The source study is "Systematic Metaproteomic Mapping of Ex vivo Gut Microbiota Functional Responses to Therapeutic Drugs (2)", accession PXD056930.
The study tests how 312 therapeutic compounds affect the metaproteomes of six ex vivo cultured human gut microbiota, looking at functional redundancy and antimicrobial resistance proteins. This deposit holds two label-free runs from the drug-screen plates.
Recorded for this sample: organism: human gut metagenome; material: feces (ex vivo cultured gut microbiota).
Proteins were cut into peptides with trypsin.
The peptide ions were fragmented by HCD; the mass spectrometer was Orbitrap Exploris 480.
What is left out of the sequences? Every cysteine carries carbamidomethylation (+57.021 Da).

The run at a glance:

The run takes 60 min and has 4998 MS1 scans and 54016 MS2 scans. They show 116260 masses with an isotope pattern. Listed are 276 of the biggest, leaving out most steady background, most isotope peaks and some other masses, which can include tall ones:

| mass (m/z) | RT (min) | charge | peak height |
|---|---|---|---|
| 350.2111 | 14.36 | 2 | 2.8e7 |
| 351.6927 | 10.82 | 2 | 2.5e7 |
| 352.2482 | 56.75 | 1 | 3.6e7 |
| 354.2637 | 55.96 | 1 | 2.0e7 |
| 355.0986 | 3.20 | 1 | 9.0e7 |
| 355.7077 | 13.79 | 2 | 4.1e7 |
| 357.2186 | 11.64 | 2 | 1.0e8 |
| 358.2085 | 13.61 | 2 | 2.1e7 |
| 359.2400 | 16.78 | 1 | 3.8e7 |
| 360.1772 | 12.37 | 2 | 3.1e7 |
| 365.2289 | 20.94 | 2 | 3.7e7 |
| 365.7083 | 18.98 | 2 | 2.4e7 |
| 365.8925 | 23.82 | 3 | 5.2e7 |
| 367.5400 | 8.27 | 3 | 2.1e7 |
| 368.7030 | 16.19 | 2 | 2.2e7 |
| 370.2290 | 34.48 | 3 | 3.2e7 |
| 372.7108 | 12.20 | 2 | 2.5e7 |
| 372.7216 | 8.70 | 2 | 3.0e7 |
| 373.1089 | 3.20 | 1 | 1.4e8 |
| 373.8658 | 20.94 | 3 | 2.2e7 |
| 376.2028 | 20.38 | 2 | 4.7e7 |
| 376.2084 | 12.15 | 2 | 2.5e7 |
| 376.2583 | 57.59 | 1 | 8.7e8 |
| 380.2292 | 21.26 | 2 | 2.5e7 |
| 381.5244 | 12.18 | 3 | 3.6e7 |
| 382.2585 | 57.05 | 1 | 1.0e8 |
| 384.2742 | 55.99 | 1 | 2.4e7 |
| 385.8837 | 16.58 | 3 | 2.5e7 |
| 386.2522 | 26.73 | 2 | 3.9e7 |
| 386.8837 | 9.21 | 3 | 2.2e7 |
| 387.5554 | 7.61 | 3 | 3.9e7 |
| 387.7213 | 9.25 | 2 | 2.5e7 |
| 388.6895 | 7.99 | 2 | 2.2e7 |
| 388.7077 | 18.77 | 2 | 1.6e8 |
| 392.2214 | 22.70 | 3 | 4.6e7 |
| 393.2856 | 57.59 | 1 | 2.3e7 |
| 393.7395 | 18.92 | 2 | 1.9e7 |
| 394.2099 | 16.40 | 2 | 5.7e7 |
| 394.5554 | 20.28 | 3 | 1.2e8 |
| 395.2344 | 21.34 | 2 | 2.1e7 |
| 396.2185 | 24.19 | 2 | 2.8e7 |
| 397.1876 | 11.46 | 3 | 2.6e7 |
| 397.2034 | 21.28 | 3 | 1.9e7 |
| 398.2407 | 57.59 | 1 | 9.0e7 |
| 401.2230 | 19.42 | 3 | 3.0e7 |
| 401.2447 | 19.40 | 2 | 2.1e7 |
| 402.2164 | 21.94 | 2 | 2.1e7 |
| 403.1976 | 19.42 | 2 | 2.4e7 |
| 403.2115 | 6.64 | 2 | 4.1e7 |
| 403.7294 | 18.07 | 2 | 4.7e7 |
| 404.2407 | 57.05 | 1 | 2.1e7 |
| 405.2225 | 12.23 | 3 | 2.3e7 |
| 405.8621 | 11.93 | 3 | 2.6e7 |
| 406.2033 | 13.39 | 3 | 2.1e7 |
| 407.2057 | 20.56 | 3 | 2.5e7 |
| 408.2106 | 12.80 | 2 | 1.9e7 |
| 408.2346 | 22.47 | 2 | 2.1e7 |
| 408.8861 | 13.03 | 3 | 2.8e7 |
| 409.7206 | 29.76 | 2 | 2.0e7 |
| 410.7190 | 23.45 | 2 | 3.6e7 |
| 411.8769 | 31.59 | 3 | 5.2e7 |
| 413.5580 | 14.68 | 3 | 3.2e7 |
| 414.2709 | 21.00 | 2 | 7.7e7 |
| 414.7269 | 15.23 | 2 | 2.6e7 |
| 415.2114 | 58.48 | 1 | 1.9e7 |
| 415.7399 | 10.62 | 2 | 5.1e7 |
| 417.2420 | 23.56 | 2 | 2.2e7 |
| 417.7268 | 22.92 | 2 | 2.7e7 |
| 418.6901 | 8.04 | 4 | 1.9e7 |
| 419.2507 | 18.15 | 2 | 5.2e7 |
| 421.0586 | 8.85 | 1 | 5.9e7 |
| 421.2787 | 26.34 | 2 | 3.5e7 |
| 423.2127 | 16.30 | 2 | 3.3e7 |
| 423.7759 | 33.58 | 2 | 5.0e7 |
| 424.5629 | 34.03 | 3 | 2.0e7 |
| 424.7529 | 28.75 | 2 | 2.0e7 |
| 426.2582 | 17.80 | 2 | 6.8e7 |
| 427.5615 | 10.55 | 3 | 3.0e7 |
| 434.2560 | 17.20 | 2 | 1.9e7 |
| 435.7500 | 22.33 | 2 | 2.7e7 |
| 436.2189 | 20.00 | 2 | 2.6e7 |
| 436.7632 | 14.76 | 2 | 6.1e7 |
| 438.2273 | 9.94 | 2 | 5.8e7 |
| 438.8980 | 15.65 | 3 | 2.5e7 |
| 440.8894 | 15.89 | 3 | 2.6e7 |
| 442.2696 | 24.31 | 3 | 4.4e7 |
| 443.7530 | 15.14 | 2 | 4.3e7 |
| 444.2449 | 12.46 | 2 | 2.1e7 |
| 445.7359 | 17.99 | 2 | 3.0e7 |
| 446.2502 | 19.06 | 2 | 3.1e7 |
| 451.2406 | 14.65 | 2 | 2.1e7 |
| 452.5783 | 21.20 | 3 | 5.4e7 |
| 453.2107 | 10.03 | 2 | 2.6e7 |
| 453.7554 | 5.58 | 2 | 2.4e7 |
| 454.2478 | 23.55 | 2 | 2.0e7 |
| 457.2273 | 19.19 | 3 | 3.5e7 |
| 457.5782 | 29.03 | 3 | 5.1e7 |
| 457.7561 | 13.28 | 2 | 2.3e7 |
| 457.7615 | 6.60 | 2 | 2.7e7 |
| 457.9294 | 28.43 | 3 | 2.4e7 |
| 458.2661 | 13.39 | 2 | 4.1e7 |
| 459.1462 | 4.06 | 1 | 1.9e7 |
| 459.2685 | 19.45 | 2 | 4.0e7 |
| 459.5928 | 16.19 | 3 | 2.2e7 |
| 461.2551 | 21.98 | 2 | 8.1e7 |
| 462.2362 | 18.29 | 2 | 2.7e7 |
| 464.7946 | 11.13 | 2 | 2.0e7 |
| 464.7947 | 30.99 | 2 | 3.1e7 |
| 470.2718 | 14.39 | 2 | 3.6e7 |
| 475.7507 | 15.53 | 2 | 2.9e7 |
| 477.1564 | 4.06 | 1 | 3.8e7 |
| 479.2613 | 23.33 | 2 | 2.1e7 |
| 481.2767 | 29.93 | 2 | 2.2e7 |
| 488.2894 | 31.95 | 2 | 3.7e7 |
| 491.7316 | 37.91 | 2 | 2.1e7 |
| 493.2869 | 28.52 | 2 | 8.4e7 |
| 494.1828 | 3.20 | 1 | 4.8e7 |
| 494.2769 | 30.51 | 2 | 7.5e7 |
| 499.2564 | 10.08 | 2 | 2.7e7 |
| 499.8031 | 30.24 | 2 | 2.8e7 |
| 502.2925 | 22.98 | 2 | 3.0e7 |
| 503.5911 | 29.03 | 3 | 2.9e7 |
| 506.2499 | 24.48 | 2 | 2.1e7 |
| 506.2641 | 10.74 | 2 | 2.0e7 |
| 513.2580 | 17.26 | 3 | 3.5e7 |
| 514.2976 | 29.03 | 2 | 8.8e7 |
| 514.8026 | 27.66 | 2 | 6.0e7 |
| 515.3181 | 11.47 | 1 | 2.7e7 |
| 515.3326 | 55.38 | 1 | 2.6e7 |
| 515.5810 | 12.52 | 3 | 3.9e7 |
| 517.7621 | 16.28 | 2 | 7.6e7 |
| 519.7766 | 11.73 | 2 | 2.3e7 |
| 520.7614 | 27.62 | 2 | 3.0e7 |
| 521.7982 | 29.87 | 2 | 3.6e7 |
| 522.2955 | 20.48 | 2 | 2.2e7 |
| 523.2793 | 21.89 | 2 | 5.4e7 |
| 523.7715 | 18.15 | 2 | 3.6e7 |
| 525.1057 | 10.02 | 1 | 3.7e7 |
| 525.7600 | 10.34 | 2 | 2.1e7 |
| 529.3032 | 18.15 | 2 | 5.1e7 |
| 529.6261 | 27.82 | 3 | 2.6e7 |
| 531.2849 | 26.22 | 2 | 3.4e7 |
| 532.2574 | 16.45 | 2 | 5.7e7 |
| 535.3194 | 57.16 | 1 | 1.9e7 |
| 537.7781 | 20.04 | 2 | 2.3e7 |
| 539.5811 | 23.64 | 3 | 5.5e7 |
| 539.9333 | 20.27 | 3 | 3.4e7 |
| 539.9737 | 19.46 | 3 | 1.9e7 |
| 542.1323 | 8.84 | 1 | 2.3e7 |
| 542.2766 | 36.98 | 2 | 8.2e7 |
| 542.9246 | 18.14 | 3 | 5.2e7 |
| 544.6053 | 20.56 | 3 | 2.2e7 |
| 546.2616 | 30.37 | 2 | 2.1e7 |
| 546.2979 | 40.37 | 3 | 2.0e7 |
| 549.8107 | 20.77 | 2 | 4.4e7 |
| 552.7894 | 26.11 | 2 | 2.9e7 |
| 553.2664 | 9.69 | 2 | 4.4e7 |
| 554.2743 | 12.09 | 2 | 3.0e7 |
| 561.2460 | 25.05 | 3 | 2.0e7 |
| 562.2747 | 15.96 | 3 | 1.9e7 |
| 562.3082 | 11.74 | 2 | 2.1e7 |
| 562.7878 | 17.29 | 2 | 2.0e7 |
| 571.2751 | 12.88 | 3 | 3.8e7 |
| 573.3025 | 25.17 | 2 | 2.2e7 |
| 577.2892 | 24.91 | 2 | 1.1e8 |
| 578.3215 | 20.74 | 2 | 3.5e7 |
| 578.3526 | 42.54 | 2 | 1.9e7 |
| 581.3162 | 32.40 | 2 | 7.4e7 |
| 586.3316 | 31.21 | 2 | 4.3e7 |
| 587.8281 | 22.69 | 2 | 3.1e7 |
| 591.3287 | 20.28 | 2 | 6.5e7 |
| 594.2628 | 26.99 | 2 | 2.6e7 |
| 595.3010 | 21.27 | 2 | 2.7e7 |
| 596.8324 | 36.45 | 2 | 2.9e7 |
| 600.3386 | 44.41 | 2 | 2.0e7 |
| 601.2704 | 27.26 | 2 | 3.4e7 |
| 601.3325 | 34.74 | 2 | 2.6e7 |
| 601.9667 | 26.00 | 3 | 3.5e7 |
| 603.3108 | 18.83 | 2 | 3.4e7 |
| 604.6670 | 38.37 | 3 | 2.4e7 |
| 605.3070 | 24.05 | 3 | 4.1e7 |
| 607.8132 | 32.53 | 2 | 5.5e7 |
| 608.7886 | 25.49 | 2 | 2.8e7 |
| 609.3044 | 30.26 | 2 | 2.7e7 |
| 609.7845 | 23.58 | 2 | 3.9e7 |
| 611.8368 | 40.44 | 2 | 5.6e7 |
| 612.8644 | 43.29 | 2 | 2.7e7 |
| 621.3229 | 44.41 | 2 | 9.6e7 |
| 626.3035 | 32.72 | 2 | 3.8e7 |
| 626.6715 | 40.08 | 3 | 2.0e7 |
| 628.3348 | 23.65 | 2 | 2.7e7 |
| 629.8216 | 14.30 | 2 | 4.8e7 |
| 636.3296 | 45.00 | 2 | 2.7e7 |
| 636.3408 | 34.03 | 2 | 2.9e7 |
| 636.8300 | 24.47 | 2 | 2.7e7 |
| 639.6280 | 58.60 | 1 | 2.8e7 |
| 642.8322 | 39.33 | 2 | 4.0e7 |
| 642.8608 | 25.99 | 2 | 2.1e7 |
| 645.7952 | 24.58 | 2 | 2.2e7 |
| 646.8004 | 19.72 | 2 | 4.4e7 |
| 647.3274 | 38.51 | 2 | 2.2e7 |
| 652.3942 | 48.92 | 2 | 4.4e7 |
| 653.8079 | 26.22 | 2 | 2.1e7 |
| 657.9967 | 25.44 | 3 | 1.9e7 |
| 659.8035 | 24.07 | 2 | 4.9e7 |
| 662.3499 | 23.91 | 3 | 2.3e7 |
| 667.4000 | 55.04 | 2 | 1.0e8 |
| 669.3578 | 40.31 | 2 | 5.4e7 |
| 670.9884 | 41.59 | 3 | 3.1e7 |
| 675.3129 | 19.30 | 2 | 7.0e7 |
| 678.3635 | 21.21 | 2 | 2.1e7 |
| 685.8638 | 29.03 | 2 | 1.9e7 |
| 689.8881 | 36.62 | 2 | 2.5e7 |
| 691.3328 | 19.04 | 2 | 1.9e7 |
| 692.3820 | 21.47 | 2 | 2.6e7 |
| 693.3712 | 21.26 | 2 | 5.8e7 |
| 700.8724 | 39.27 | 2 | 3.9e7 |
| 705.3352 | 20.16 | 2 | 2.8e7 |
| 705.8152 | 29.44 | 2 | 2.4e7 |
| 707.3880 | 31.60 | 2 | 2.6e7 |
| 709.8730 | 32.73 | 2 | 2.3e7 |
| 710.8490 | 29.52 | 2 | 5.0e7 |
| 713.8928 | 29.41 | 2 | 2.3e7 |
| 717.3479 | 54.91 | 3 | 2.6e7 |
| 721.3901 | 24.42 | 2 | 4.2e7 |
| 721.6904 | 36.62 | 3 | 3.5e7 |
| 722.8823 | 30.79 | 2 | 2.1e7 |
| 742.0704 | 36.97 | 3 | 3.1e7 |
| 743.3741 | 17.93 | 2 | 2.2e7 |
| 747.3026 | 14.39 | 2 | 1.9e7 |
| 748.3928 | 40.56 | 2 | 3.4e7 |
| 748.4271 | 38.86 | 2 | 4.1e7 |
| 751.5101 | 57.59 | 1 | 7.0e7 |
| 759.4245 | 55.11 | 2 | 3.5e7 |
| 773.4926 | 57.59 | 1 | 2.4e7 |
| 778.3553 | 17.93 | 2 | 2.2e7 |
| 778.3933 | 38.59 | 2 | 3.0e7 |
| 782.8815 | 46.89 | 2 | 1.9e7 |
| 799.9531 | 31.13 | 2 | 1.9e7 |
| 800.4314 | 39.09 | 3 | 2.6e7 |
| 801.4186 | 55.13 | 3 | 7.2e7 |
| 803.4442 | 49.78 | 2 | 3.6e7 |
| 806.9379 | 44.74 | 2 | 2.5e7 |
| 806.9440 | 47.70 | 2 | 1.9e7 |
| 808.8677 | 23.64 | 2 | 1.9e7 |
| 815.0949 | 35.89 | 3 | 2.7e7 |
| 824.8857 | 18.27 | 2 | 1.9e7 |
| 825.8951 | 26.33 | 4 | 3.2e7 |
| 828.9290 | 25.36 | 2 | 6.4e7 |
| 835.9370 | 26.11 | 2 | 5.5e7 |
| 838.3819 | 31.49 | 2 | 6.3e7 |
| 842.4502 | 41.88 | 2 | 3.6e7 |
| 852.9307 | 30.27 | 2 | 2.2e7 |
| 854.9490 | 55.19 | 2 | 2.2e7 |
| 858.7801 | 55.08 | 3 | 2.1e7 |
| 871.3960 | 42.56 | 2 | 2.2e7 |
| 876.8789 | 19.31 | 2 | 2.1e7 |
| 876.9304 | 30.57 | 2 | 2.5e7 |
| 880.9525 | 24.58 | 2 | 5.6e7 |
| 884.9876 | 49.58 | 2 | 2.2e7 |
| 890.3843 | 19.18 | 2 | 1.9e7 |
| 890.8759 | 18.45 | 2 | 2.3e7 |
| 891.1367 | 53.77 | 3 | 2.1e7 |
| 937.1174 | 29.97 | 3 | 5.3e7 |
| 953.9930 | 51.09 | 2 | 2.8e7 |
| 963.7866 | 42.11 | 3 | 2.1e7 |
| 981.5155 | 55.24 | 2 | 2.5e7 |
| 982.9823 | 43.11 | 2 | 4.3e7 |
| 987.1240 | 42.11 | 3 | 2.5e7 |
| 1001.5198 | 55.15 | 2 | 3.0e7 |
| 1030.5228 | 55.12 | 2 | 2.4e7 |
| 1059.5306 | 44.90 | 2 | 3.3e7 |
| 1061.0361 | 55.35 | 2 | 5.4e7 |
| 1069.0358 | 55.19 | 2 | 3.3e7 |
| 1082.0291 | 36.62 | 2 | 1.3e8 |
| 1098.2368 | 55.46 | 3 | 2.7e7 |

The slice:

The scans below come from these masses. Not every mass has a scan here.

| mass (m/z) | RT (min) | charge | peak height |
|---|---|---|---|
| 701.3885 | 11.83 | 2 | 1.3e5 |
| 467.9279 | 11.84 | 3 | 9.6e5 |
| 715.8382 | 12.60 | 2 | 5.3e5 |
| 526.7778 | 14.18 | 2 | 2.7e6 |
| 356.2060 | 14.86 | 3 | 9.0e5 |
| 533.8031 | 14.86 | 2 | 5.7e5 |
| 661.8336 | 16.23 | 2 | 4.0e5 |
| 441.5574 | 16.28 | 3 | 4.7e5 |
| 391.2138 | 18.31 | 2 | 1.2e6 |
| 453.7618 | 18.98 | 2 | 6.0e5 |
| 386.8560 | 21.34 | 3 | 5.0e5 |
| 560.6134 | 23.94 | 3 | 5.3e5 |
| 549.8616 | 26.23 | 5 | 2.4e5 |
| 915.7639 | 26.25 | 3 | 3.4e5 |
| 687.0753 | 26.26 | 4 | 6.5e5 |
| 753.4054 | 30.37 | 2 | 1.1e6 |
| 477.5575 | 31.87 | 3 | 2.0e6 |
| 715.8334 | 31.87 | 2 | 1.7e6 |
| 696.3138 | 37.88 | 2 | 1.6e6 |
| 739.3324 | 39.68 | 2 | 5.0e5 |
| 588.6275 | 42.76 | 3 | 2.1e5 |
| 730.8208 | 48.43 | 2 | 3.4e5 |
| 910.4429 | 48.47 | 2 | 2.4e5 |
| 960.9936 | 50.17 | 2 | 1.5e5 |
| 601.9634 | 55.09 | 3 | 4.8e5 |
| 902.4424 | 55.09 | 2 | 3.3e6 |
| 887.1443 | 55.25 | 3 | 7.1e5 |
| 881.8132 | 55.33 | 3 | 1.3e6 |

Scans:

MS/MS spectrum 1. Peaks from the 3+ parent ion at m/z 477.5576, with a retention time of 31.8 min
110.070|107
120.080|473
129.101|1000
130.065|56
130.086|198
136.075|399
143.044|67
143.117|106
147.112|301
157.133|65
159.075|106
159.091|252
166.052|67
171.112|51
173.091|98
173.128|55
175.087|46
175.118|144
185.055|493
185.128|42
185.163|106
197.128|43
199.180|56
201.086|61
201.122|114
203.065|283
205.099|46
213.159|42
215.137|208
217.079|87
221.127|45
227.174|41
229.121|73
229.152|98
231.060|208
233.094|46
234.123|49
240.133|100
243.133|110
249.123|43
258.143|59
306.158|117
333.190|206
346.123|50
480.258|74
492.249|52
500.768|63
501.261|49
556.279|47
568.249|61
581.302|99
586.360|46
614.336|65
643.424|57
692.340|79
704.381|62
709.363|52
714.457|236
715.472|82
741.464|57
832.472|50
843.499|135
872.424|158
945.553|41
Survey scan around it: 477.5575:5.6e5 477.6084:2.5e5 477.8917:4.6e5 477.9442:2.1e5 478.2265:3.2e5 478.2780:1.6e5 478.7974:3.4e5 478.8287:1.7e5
Peak identities:
- y_1, 147.112
- y_2, 333.190
- y_3, 480.258
- y_4, 581.302
- y_5, 709.363
- y_6, 872.424
- y_7++, 500.768
- b_2, 231.060
- y_1-H2O, 129.101
- y_1-NH3, 130.086
- y_5-NH3, 692.340
- y_7-NH3++, 492.249
- y_8-H2O++, 556.279
- a_2, 203.065
- imm F, 120.080
- imm Y, 136.075
- imm W, 159.091
First choice: DDAEKYQTFWK
Match confidence: 99%

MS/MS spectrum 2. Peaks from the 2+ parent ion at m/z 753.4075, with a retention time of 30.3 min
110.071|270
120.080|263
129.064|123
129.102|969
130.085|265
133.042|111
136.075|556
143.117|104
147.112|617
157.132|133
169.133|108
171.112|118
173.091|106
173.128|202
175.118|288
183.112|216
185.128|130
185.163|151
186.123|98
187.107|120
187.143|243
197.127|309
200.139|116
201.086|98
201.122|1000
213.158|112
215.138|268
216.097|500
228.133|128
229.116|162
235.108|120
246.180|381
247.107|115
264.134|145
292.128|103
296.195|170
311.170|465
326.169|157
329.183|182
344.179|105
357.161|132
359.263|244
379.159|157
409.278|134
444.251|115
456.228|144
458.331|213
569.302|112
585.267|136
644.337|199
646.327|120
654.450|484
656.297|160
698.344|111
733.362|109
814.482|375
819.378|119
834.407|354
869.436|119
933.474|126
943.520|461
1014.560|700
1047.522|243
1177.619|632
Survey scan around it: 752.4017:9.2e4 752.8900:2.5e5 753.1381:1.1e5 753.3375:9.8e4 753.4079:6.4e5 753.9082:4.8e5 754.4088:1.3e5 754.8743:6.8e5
Peak identities:
- y_1, 147.112
- y_2, 246.180
- y_3, 359.263
- y_4, 458.331
- y_6, 654.450
- y_7, 814.482
- y_8, 943.520
- y_9, 1014.560
- y_10, 1177.619
- b_2, 201.122
- b_3, 329.183
- y_1-H2O, 129.102
- y_1-NH3, 130.085
- y_11-H2O++, 644.337
- b_2-H2O, 183.112
- b_3-H2O, 311.170
- a_2, 173.128
- PV-CO internal, 169.133
- AE-CO internal, 173.091
- VI-CO internal, 185.163
- PV internal, 197.127
- AE internal, 201.086
- VI internal, 213.158
- SQ internal, 216.097
- YA internal, 235.108
- QY-CO internal, 264.134
- QY internal, 292.128
- PVV internal, 296.195
- SQY internal, 379.159
- PVVI internal, 409.278
- CPVV internal, 456.228
- imm C(cam), 133.042
- imm Y, 136.075
First choice: ISQYAECPVVIVK
Match confidence: 99%

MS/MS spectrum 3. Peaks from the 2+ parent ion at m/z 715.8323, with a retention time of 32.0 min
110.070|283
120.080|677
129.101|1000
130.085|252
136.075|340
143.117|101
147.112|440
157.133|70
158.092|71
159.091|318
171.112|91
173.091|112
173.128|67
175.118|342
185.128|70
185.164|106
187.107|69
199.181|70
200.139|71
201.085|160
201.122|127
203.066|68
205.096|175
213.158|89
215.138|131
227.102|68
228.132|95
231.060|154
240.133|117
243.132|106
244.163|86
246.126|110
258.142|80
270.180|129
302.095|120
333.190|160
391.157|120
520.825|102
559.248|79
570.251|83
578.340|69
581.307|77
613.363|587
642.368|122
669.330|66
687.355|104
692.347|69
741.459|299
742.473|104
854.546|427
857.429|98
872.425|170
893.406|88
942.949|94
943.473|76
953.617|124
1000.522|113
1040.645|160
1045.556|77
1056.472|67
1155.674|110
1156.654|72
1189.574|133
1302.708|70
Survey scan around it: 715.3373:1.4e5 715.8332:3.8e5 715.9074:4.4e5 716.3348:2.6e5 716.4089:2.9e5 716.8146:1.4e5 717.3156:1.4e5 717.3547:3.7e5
Same neutral mass as scan 1, at another charge and at about the same time. Shared peaks include scan 1's b_2, y_1, y_2, y_4 and y_6.
Peak identities:
- y_1, 147.112
- y_2, 333.190
- y_4, 581.307
- y_6, 872.425
- y_7, 1000.522
- b_2, 231.060
- b_3, 302.095
- y_1-H2O, 129.101
- y_1-NH3, 130.085
- a_2, 203.066
- imm F, 120.080
- imm Y, 136.075
- imm W, 159.091
First choice: DDAEKYQTFWK
Match confidence: 99%

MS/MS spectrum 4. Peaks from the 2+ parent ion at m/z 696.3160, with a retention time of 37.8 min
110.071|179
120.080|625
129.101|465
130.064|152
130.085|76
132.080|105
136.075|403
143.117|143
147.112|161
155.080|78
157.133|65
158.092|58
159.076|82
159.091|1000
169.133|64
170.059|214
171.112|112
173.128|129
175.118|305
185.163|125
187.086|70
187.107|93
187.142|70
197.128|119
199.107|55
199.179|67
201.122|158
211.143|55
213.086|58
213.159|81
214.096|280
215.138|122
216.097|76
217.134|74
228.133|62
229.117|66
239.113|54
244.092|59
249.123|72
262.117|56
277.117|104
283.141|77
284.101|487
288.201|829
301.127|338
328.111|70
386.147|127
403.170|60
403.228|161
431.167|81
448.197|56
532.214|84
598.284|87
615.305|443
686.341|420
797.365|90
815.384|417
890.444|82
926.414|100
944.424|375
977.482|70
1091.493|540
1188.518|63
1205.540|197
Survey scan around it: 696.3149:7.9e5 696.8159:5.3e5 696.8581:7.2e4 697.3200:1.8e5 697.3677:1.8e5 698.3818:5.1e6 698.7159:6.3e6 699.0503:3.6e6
Peak identities:
- y_1, 175.118
- y_2, 288.201
- y_3, 403.228
- y_5, 615.305
- y_6, 686.341
- y_7, 815.384
- y_8, 944.424
- y_9, 1091.493
- y_10, 1205.540
- b_2, 301.127
- b_3, 448.197
- y_1-NH3, 158.092
- y_5-NH3, 598.284
- y_7-H2O, 797.365
- y_8-H2O, 926.414
- y_10-NH3, 1188.518
- b_2-NH3, 284.101
- b_3-NH3, 431.167
- DL-CO internal, 201.122
- PD internal, 213.086
- DL internal, 229.117
- FE-CO internal, 249.123
- NF internal, 262.117
- FE internal, 277.117
- PDD internal, 328.111
- imm F, 120.080
- imm W, 159.091
First choice: WNFEEAPDDLR
Match confidence: 99%

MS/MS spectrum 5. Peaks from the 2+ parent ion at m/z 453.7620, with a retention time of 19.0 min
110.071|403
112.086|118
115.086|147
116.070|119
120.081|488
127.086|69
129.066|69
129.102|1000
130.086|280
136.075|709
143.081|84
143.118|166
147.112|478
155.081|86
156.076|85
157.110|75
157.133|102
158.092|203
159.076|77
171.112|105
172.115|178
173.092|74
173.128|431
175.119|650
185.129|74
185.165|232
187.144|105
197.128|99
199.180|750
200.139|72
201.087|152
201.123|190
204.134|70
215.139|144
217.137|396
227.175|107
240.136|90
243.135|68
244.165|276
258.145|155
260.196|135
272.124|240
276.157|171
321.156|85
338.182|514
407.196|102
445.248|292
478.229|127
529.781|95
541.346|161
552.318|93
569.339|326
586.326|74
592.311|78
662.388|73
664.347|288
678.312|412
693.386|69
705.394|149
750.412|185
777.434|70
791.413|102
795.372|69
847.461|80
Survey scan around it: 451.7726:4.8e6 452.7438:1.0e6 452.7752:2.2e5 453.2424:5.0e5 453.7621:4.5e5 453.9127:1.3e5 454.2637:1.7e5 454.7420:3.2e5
Peak identities:
- y_1, 175.119
- y_2, 338.182
- y_5, 693.386
- y_6, 750.412
- b_5, 569.339
- y_1-NH3, 158.092
- y_2-NH3, 321.156
- b_5-NH3, 552.318
- a_5, 541.346
- precursor-NH3++, 445.248
- imm R-NH3, 112.086
- imm Y, 136.075
First choice: RGLIEYR
Match confidence: 95%

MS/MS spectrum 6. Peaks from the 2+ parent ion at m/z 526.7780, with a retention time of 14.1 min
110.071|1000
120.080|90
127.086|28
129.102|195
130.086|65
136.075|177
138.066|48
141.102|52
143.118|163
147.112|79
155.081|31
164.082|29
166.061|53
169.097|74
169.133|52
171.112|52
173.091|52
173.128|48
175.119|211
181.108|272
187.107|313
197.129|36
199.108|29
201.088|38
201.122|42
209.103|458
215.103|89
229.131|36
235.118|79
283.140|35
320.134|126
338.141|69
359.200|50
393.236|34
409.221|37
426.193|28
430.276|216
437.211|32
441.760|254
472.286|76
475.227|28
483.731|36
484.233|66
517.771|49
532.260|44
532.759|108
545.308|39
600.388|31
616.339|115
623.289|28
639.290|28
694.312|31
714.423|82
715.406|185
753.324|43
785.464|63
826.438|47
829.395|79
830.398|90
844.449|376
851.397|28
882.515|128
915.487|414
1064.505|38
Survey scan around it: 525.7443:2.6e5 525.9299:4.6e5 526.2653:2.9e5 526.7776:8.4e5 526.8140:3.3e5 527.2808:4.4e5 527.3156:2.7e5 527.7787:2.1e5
Peak identities:
- y_1, 175.119
- y_4, 430.276
- y_5, 545.308
- y_6, 616.339
- y_7, 715.406
- y_8, 844.449
- y_9, 915.487
- b_2, 209.103
- b_3, 338.141
- b_4, 437.211
- b_7, 694.312
- y_2-NH3, 229.131
- y_8-H2O, 826.438
- b_3-H2O, 320.134
- a_2, 181.108
- a_4, 409.221
- precursor-H2O++, 517.771
- VA-CO internal, 143.118
- VA internal, 171.112
- AE-CO internal, 173.091
- AE internal, 201.088
- imm H, 110.071
First choice: HAEVADAIAR
Match confidence: 99%

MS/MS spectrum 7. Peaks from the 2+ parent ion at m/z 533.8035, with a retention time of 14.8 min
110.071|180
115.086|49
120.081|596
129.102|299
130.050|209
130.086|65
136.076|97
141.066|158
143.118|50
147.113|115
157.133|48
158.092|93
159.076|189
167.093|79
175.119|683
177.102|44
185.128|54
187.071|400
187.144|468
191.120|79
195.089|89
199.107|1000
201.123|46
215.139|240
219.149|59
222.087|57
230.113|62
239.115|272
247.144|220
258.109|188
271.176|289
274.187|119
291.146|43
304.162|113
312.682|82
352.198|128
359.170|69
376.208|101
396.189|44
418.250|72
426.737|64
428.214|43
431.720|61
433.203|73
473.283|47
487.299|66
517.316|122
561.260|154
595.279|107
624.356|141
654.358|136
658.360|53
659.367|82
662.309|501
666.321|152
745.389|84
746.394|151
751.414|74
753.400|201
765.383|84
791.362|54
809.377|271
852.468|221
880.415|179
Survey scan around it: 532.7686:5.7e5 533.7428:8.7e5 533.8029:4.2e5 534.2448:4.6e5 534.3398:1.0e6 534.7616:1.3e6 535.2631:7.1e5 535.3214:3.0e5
Peak identities:
- y_1, 175.119
- y_4, 487.299
- y_5, 624.356
- y_5++, 312.682
- y_6, 753.400
- y_7, 852.468
- y_7++, 426.737
- b_2, 215.139
- y_1-NH3, 158.092
- a_2, 187.144
- imm H, 110.071
First choice: TLVEHQLAR
Match confidence: 99%
Another precursor seems to contribute: ADAFTQEER/2 at m/z 533.74, with b_2 187.071, b_3 258.109, y_2 304.162, y_3 433.203, y_4 561.260, y_5 662.309, y_6 809.377, y_7 880.415

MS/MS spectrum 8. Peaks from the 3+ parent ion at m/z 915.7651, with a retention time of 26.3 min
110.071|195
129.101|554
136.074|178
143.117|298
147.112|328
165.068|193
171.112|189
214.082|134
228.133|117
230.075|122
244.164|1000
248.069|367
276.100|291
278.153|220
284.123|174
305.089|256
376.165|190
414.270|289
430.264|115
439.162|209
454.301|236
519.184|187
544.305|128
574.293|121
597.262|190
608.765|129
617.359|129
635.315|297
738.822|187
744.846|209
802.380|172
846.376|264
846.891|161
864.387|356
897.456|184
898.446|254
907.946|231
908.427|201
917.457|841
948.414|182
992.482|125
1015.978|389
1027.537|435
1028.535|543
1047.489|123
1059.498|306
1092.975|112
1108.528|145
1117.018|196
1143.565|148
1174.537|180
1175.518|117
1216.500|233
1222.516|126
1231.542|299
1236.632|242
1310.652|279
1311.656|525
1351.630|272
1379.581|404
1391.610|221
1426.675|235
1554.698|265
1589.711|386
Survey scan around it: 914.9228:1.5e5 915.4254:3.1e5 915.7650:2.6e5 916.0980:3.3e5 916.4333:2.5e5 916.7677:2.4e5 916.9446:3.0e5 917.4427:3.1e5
Peak identities:
- y_1, 147.112
- y_2, 278.153
- y_6, 635.315
- y_9, 864.387
- y_10, 992.482
- y_19++, 1015.978
- y_20++, 1059.498
- y_21++, 1117.018
- y_22++, 1174.537
- y_23++, 1231.542
- b_2, 171.112
- y_1-H2O, 129.101
- y_9-H2O, 846.376
- b_15-NH3, 1589.711
- a_2, 143.117
- GGD internal, 230.075
- imm H, 110.071
First choice: LGINDDSPELHAQDTFKGGDGKGDMK
Match confidence: 90%
Another precursor seems to contribute: SCGVDPADPASLDNPSVK/2 at m/z 914.92, with b_2 248.069, b_3 305.089, y_4 430.264, b_5 519.184, y_5 544.305, y_10 1027.537, y_13 1310.652

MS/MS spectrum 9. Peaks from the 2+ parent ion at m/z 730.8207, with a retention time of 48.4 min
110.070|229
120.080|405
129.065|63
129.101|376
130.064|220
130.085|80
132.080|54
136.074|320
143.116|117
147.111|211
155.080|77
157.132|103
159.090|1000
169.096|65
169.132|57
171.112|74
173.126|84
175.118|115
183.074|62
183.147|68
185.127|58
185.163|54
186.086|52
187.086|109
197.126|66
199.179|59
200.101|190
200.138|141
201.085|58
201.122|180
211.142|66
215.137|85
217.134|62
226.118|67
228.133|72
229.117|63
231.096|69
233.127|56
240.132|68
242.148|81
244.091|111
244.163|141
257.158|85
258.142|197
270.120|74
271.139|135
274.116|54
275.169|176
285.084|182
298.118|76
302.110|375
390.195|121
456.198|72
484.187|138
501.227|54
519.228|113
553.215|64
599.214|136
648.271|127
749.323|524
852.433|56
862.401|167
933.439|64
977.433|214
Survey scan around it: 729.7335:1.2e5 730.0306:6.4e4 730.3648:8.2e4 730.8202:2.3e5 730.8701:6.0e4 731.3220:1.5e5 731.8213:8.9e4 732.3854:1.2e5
Peak identities:
- y_1, 147.111
- y_2, 275.169
- y_3, 390.195
- y_4, 519.228
- y_5, 648.271
- y_6, 749.323
- y_7, 862.401
- y_8, 977.433
- b_2, 298.118
- b_3, 484.187
- b_4, 599.214
- y_1-H2O, 129.101
- y_1-NH3, 130.085
- y_2-H2O, 257.158
- y_2-NH3, 258.142
- y_4-H2O, 501.227
- a_2, 270.120
- a_3, 456.198
- imm W, 159.090
First choice: (pyro)-QWWDITEEDQK
Match confidence: 99%

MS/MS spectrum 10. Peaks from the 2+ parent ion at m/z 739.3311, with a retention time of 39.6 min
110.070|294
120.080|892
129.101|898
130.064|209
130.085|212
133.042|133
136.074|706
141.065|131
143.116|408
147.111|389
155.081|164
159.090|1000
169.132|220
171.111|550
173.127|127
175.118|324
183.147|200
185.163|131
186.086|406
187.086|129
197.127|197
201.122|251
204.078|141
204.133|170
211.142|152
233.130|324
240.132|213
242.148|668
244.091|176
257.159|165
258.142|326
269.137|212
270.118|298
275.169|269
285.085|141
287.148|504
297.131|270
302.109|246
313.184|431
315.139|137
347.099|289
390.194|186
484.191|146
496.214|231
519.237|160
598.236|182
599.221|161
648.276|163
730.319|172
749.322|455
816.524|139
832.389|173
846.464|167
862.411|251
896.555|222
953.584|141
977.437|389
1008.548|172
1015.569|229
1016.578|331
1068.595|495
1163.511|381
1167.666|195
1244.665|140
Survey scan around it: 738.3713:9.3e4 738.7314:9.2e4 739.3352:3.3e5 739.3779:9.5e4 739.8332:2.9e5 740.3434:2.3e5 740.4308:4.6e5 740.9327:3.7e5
Against scan 9, the neutral mass is about 17.02 Da heavier. The peaks in common include that scan's y_1, y_2, y_3, y_4, y_5, y_6, y_7 and y_8. Shifted by that mass: that scan's b_2 to 315.139.
Peak identities:
- y_1, 147.111
- y_2, 275.169
- y_3, 390.194
- y_4, 519.237
- y_5, 648.276
- y_6, 749.322
- y_7, 862.411
- y_8, 977.437
- y_9, 1163.511
- b_2, 315.139
- y_1-H2O, 129.101
- y_1-NH3, 130.085
- y_2-H2O, 257.159
- y_2-NH3, 258.142
- b_2-H2O, 297.131
- b_3-NH3, 484.191
- b_4-H2O, 598.236
- b_4-NH3, 599.221
- a_2, 287.148
- precursor-H2O++, 730.319
- imm W, 159.090
First choice: QWWDITEEDQK
Match confidence: 99%

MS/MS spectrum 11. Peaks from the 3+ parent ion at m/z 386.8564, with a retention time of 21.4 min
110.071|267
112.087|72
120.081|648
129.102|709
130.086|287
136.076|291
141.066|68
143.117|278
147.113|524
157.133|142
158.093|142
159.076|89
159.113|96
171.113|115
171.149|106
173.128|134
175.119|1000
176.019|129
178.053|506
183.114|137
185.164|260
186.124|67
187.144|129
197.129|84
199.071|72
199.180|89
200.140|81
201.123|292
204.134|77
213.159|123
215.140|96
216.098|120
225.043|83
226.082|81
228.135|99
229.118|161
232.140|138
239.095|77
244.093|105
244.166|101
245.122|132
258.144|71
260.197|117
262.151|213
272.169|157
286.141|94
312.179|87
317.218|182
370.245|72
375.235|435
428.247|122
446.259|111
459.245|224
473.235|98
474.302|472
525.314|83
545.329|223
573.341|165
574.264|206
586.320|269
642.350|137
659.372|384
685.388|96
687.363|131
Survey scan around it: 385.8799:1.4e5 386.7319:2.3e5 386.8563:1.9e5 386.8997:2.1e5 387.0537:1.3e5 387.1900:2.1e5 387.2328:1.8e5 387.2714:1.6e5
Peak identities:
- y_1, 175.119
- y_2, 312.179
- y_3, 459.245
- y_4, 574.264
- y_5, 687.363
- b_2, 229.118
- y_1-NH3, 158.093
- a_2, 201.123
- imm H, 110.071
- imm R-NH3, 112.087
- imm F, 120.081
First choice: VENELDFHR
Match confidence: 85%
Alternative assignments: anything else - 15%

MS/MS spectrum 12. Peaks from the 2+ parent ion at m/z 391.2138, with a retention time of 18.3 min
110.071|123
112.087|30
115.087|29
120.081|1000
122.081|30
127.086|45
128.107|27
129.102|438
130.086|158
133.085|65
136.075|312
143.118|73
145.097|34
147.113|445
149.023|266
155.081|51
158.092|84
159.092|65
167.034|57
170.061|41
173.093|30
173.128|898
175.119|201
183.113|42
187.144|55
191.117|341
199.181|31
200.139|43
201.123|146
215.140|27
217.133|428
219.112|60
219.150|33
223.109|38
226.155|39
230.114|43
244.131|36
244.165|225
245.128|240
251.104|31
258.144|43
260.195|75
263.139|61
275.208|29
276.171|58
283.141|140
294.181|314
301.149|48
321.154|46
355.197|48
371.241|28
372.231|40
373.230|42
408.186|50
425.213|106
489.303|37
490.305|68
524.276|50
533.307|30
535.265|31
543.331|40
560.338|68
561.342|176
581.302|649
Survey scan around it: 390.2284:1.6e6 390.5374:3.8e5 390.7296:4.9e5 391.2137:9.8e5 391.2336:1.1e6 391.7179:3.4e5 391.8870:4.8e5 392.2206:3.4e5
Peak identities:
- y_1, 175.119
- y_3, 425.213
- y_4, 524.276
- y_5, 581.302
- b_2, 201.123
- b_3, 258.144
- y_1-NH3, 158.092
- y_2-NH3, 321.154
- y_3-NH3, 408.186
- b_2-H2O, 183.113
- a_2, 173.128
- imm R-NH3, 112.087
- imm Y, 136.075
First choice: SLGVSYR
Match confidence: 85%
Alternative assignments: anything else - 15%

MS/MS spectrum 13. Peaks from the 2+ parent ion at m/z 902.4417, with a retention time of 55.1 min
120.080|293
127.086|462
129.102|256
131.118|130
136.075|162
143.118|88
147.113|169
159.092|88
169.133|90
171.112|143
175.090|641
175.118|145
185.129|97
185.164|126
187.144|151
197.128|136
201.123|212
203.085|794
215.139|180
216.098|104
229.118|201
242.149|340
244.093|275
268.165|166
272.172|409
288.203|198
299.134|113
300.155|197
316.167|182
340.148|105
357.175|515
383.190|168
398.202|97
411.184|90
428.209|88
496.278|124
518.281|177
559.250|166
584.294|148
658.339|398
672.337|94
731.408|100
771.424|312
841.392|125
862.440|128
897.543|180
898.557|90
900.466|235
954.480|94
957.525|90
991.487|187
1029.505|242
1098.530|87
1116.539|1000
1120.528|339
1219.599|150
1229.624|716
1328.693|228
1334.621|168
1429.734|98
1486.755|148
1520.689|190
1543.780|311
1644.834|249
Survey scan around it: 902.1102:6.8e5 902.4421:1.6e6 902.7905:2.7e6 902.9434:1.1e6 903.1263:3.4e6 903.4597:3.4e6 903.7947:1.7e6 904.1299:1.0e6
Peak identities:
- y_1, 175.118
- y_2, 288.203
- y_6, 731.408
- y_7, 862.440
- y_8, 991.487
- y_9, 1120.528
- y_10, 1219.599
- y_11, 1334.621
- y_13, 1520.689
- b_2, 171.112
- a_2, 143.118
First choice: LGIGEDVEEMLQSDLR
Match confidence: 90%

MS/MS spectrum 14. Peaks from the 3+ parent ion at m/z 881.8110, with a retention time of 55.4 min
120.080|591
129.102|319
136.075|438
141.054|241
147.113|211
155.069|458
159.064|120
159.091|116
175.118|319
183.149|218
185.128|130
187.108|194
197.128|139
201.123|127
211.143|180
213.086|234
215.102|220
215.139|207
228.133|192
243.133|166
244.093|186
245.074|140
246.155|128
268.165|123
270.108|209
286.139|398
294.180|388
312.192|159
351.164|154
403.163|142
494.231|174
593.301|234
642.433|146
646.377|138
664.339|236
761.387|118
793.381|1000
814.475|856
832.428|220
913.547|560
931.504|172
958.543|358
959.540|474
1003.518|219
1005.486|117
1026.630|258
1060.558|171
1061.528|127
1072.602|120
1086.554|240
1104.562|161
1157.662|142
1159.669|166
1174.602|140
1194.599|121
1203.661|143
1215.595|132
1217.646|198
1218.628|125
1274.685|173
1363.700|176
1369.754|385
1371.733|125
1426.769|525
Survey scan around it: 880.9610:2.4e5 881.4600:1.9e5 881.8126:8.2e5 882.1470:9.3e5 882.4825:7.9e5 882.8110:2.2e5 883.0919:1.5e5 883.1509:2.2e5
Peak identities:
- y_1, 175.118
- y_2, 246.155
- y_6, 642.433
- y_8, 814.475
- y_9, 913.547
- y_10, 1026.630
- y_11, 1157.662
- y_13, 1369.754
- y_14, 1426.769
- b_5, 494.231
- b_6, 593.301
- b_7, 664.339
- b_8, 793.381
- b_10, 1003.518
- b_11, 1104.562
- b_12, 1217.646
- b_13, 1274.685
- b_14, 1371.733
- b_11-H2O, 1086.554
- AGV internal, 228.133
- IGP internal, 268.165
- GPD internal, 270.108
- PIT-H2O internal, 294.180
- PIT internal, 312.192
First choice: HEAGVVAEPITIGPDMLVGDVIALAR
Match confidence: 99%

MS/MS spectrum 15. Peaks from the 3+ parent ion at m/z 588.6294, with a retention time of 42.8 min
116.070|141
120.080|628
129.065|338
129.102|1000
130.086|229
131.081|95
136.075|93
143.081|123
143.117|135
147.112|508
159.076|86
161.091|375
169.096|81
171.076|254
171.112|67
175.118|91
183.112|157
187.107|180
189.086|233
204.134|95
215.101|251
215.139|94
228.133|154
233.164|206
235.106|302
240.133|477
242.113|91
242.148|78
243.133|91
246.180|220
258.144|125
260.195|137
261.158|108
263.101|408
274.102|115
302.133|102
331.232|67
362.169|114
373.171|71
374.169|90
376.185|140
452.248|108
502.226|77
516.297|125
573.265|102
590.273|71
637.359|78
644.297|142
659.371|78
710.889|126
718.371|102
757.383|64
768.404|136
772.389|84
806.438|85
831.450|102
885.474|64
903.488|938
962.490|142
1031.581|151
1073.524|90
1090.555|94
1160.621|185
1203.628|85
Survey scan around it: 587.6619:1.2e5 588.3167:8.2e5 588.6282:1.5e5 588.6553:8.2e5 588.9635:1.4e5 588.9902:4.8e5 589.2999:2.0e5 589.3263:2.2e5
Peak identities:
- y_1, 147.112
- y_2, 246.180
- y_5, 590.273
- y_6, 718.371
- y_7, 831.450
- y_8, 962.490
- y_9, 1090.555
- y_10, 1203.628
- b_2, 189.086
- y_1-H2O, 129.102
- y_1-NH3, 130.086
- y_9-NH3, 1073.524
- b_2-H2O, 171.076
- b_3-H2O, 242.113
- a_2, 161.091
- ASD internal, 274.102
- SDV internal, 302.133
- ASDV internal, 373.171
First choice: TSASDVLQMIKDNDVK
Match confidence: 90%
Another precursor seems to contribute: GAVDFIEKPFEQAALK/3 at m/z 588.32, with b_2 129.065, b_3 228.133, y_2 260.195, y_3 331.232, y_6 659.371, y_7 806.438, y_8 903.488, y_9 1031.581, y_10 1160.621

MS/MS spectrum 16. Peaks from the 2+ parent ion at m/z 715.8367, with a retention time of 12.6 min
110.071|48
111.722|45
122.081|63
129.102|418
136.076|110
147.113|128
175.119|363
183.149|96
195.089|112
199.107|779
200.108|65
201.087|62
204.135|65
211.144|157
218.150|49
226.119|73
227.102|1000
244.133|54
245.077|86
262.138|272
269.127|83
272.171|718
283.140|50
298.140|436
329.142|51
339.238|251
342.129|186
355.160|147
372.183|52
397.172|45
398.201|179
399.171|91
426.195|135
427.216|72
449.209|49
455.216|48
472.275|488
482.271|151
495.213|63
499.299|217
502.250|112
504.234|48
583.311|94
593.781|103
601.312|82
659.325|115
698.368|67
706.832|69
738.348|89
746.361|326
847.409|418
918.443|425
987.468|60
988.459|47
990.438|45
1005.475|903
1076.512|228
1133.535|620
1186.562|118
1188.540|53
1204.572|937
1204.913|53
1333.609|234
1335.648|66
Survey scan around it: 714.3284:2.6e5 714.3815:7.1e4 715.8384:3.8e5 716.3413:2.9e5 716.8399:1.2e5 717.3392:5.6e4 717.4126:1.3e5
Peak identities:
- y_1, 175.119
- y_4, 499.299
- y_5, 659.325
- y_6, 746.361
- y_7, 847.409
- y_8, 918.443
- y_9, 1005.475
- y_10, 1076.512
- y_11, 1133.535
- y_12, 1204.572
- y_13, 1333.609
- b_2, 227.102
- b_3, 298.140
- b_4, 355.160
- b_5, 426.195
- y_4-NH3, 482.271
- y_9-H2O, 987.468
- y_9-NH3, 988.459
- y_12-H2O, 1186.562
- y_12-H2O++, 593.781
- b_6-H2O, 495.213
- a_2, 199.107
- a_5, 398.201
- precursor-H2O++, 706.832
- EA internal, 201.087
- PQ internal, 226.119
- EAGA internal, 329.142
- a_2 isotope, 200.108
First choice: PEAGASATSCPQVR
Match confidence: 99%

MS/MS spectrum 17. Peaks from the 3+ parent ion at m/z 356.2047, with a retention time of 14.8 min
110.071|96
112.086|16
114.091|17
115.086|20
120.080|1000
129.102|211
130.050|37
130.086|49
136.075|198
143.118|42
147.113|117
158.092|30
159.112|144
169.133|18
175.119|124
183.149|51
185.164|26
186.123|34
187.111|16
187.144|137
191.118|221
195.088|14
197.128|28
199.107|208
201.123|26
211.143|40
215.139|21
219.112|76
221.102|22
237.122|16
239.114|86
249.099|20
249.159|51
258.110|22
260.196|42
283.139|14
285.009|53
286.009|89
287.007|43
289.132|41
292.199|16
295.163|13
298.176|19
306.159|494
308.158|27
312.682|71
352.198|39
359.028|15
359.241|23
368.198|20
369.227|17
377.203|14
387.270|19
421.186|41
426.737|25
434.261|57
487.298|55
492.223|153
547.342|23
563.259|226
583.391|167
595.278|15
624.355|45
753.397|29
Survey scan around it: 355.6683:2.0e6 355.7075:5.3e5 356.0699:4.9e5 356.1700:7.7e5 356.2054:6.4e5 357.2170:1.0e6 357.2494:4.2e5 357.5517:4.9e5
The same neutral mass as scan 7, in a different charge state and at about the same time. Recurring here: scan 7's b_2, y_1, y_4, y_5, y_5++, y_6 and y_7++.
Peak identities:
- y_1, 175.119
- y_3, 359.241
- y_4, 487.298
- y_5, 624.355
- y_5++, 312.682
- y_6, 753.397
- y_6++, 377.203
- y_7++, 426.737
- b_2, 215.139
- y_1-NH3, 158.092
- y_6-H2O++, 368.198
- b_2-H2O, 197.128
- a_2, 187.144
- imm H, 110.071
- imm R-NH3, 112.086
First choice: TLVEHQLAR
Match confidence: 90%

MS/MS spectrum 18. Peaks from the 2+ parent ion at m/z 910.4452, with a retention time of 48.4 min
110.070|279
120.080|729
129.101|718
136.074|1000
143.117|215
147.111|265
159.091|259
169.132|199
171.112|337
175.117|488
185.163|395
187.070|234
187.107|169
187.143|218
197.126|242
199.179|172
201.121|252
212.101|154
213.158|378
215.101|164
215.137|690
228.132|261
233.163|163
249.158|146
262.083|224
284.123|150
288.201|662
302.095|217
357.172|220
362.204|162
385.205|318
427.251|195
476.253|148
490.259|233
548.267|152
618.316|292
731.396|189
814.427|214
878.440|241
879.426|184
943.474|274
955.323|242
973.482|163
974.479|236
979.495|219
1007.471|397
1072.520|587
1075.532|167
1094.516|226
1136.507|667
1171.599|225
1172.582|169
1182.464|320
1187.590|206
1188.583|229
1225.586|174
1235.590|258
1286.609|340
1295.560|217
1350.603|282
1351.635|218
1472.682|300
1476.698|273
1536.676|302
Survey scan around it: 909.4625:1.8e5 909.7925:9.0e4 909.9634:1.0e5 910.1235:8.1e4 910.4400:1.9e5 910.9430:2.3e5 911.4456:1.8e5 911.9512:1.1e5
Compared with scan 13, this peptide measures about 16.01 Da heavier. Recurring here: scan 13's b_2, y_1, y_2 and y_6. Shifted by that mass: scan 13's y_7 to 878.440, y_8 to 1007.471, y_10 to 1235.590, y_11 to 1350.603, y_13 to 1536.676.
Peak identities:
- y_1, 175.117
- y_2, 288.201
- y_4, 490.259
- y_5, 618.316
- y_6, 731.396
- y_7, 878.440
- y_8, 1007.471
- y_9, 1136.507
- y_10, 1235.590
- y_11, 1350.603
- y_13, 1536.676
- b_2, 171.112
- y_8-CH4SO, 943.474
- y_9-CH4SO, 1072.520
- y_11-CH4SO, 1286.609
- y_13-CH4SO, 1472.682
- a_2, 143.117
- GIG internal, 228.132
- GED internal, 302.095
- GIGE internal, 357.172
First choice: LGIGEDVEEM(ox)LQSDLR
Match confidence: 99%

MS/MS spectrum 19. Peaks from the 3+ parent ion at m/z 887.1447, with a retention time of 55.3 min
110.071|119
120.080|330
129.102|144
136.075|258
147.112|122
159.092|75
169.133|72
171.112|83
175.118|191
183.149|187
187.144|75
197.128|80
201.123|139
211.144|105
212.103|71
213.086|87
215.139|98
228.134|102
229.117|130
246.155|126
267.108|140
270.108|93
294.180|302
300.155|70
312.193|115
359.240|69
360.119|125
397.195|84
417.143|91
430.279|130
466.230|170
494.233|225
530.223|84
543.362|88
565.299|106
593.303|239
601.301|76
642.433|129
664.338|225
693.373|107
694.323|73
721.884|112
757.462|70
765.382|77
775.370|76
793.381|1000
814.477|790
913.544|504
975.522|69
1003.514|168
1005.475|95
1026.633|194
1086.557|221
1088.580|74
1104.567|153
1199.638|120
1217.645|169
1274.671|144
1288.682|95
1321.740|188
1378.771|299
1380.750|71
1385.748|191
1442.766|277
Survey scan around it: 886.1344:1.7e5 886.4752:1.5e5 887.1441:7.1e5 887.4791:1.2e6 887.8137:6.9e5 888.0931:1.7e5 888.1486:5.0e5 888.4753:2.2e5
Relative to scan 14, the neutral mass is about 16.00 Da heavier. The peaks in common include that scan's b_12, b_13, y_1, y_2, y_6, y_8, y_9 and y_10. Moved by the same mass: that scan's y_13 to 1385.748, y_14 to 1442.766.
Peak identities:
- y_1, 175.118
- y_2, 246.155
- y_3, 359.240
- y_4, 430.279
- y_5, 543.362
- y_6, 642.433
- y_7, 757.462
- y_8, 814.477
- y_9, 913.544
- y_10, 1026.633
- y_12, 1288.682
- y_13, 1385.748
- y_13++, 693.373
- y_14, 1442.766
- y_14++, 721.884
- b_2, 267.108
- b_5, 494.233
- b_6, 593.303
- b_7, 664.338
- b_8, 793.381
- b_8++, 397.195
- b_10, 1003.514
- b_11, 1104.567
- b_12, 1217.645
- b_13, 1274.671
- y_13-CH4SO, 1321.740
- y_14-CH4SO, 1378.771
- b_8-H2O, 775.370
- b_11-H2O, 1086.557
- b_12-H2O, 1199.638
- a_8, 765.382
- a_10, 975.522
- VA internal, 171.112
- PI-CO internal, 183.149
- IT-CO internal, 187.144
- IT-H2O internal, 197.128
- PI internal, 211.144
- PD internal, 213.086
- IT internal, 215.139
- AGV internal, 228.134
- GPD internal, 270.108
- PIT-H2O internal, 294.180
- VAE internal, 300.155
- PIT internal, 312.193
- PDM(ox) internal, 360.119
- GPDM(ox) internal, 417.143
- imm H, 110.071
First choice: HEAGVVAEPITIGPDM(ox)LVGDVIALAR
Match confidence: 99%

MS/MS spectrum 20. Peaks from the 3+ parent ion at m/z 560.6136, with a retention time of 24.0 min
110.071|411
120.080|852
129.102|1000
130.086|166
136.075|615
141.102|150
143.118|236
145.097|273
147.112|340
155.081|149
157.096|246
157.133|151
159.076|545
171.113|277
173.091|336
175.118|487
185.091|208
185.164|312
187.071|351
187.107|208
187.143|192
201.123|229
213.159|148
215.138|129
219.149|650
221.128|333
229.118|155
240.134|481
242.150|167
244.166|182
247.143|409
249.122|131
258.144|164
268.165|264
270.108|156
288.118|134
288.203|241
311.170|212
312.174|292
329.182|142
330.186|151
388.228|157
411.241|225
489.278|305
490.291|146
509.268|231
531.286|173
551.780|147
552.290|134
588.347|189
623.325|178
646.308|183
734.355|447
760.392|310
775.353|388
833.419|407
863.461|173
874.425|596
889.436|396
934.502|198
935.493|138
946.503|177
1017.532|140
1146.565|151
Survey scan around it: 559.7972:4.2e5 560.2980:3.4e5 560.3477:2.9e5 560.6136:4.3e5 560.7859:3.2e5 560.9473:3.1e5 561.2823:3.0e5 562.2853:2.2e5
Peak identities:
- y_1, 175.118
- y_3, 388.228
- y_4, 489.278
- y_5, 588.347
- y_7, 760.392
- y_8, 889.436
- y_9, 1017.532
- y_9++, 509.268
- y_10, 1146.565
- y_11++, 623.325
- b_2, 187.071
- b_3, 288.118
- b_3-H2O, 270.108
- a_2, 159.076
- imm F, 120.080
First choice: DATFVEKEGDVTVNR
Match confidence: 99%

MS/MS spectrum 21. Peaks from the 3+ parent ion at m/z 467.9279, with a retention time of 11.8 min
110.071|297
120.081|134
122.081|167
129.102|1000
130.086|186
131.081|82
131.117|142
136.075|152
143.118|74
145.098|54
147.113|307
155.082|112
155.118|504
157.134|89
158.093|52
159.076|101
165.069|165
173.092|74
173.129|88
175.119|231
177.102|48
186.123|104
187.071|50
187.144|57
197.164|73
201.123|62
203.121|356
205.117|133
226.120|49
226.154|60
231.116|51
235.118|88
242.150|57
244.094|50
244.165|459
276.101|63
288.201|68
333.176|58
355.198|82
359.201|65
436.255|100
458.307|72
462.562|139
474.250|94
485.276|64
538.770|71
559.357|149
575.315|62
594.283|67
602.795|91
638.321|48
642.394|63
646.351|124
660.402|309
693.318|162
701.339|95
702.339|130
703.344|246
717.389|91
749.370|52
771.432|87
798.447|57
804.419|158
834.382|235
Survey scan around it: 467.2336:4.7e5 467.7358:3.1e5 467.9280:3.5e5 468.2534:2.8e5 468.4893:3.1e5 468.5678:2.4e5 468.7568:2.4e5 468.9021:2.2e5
Peak identities:
- y_1, 147.113
- y_3, 333.176
- y_5, 575.315
- y_6, 646.351
- y_7, 717.389
- y_7++, 359.201
- y_8, 804.419
- b_5, 485.276
- y_1-H2O, 129.102
- y_1-NH3, 130.086
First choice: KIADGLSAANKGEK
Match confidence: 90%

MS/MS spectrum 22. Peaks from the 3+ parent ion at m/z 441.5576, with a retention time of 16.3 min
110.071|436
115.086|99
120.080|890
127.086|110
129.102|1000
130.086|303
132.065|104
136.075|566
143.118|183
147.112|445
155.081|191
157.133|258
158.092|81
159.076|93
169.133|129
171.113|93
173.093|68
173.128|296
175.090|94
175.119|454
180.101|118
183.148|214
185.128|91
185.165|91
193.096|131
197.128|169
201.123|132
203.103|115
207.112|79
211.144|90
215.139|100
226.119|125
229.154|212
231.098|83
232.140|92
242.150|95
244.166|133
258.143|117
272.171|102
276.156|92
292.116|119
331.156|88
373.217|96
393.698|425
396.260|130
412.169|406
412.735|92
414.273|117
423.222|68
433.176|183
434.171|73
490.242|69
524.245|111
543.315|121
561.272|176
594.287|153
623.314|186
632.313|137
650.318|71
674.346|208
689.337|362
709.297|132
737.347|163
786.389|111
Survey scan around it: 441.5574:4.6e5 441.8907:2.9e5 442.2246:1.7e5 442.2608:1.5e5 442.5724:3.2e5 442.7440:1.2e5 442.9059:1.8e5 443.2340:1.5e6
Peak identities:
- y_1, 147.112
- y_2, 276.156
- y_3, 423.222
- y_5, 594.287
- b_4, 414.273
- b_5, 543.315
- b_8, 786.389
- b_8++, 393.698
- y_1-H2O, 129.102
- y_1-NH3, 130.086
- y_2-H2O, 258.143
- b_4-H2O, 396.260
- imm F, 120.080
First choice: KALTEADGNFEK
Match confidence: 99%

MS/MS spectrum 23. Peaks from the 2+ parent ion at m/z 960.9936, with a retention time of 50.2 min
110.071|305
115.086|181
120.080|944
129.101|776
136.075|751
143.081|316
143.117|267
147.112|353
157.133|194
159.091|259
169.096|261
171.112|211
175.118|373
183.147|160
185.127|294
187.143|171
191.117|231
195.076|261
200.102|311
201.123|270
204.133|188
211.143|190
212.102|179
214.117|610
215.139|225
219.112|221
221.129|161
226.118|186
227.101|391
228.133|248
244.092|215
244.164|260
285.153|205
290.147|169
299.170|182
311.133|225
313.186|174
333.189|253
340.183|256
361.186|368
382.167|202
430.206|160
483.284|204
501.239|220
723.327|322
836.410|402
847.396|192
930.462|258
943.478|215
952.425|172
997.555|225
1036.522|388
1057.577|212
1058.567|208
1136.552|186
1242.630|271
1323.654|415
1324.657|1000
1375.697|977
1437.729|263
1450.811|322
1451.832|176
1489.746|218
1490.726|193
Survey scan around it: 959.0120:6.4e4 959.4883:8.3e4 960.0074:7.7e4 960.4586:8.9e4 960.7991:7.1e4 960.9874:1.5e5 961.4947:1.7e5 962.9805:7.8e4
Peak identities:
- y_1, 147.112
- y_2, 204.133
- y_6, 723.327
- y_7, 836.410
- y_9, 1036.522
- y_12, 1375.697
- y_13, 1489.746
- b_2, 143.081
- b_3, 214.117
- b_4, 361.186
- y_1-H2O, 129.101
- a_2, 115.086
- a_4, 333.189
- AAF internal, 290.147
- PEL internal, 340.183
- FANP internal, 430.206
- imm F, 120.080
First choice: AAAFANPELTVLNFEEGK
Match confidence: 99%

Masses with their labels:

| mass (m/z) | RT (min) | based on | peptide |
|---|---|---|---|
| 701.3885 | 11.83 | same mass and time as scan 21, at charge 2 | KIADGLSAANKGEK |
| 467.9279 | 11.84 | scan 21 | KIADGLSAANKGEK |
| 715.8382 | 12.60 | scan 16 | PEAGASATSCPQVR |
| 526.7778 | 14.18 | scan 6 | HAEVADAIAR |
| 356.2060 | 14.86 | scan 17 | TLVEHQLAR |
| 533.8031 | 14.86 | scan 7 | TLVEHQLAR |
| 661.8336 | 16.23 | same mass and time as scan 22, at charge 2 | KALTEADGNFEK |
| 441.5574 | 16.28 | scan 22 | KALTEADGNFEK |
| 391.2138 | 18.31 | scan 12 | SLGVSYR |
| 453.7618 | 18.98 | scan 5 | RGLIEYR |
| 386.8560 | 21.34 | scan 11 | VENELDFHR |
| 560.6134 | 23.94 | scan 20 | DATFVEKEGDVTVNR |
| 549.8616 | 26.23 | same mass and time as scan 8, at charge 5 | LGINDDSPELHAQDTFKGGDGKGDMK |
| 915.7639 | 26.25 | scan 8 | LGINDDSPELHAQDTFKGGDGKGDMK |
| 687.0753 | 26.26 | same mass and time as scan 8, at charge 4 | LGINDDSPELHAQDTFKGGDGKGDMK |
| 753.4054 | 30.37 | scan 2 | ISQYAECPVVIVK |
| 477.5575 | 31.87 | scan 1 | DDAEKYQTFWK |
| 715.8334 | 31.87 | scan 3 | DDAEKYQTFWK |
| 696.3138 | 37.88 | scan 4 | WNFEEAPDDLR |
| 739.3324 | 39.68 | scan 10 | QWWDITEEDQK |
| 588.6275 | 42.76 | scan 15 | TSASDVLQMIKDNDVK |
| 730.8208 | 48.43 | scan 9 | (pyro)-QWWDITEEDQK |
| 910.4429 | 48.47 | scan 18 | LGIGEDVEEM(ox)LQSDLR |
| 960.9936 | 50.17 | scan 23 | AAAFANPELTVLNFEEGK |
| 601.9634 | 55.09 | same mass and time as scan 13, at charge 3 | LGIGEDVEEMLQSDLR |
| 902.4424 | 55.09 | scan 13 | LGIGEDVEEMLQSDLR |
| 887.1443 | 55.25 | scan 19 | HEAGVVAEPITIGPDM(ox)LVGDVIALAR |
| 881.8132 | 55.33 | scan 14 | HEAGVVAEPITIGPDMLVGDVIALAR |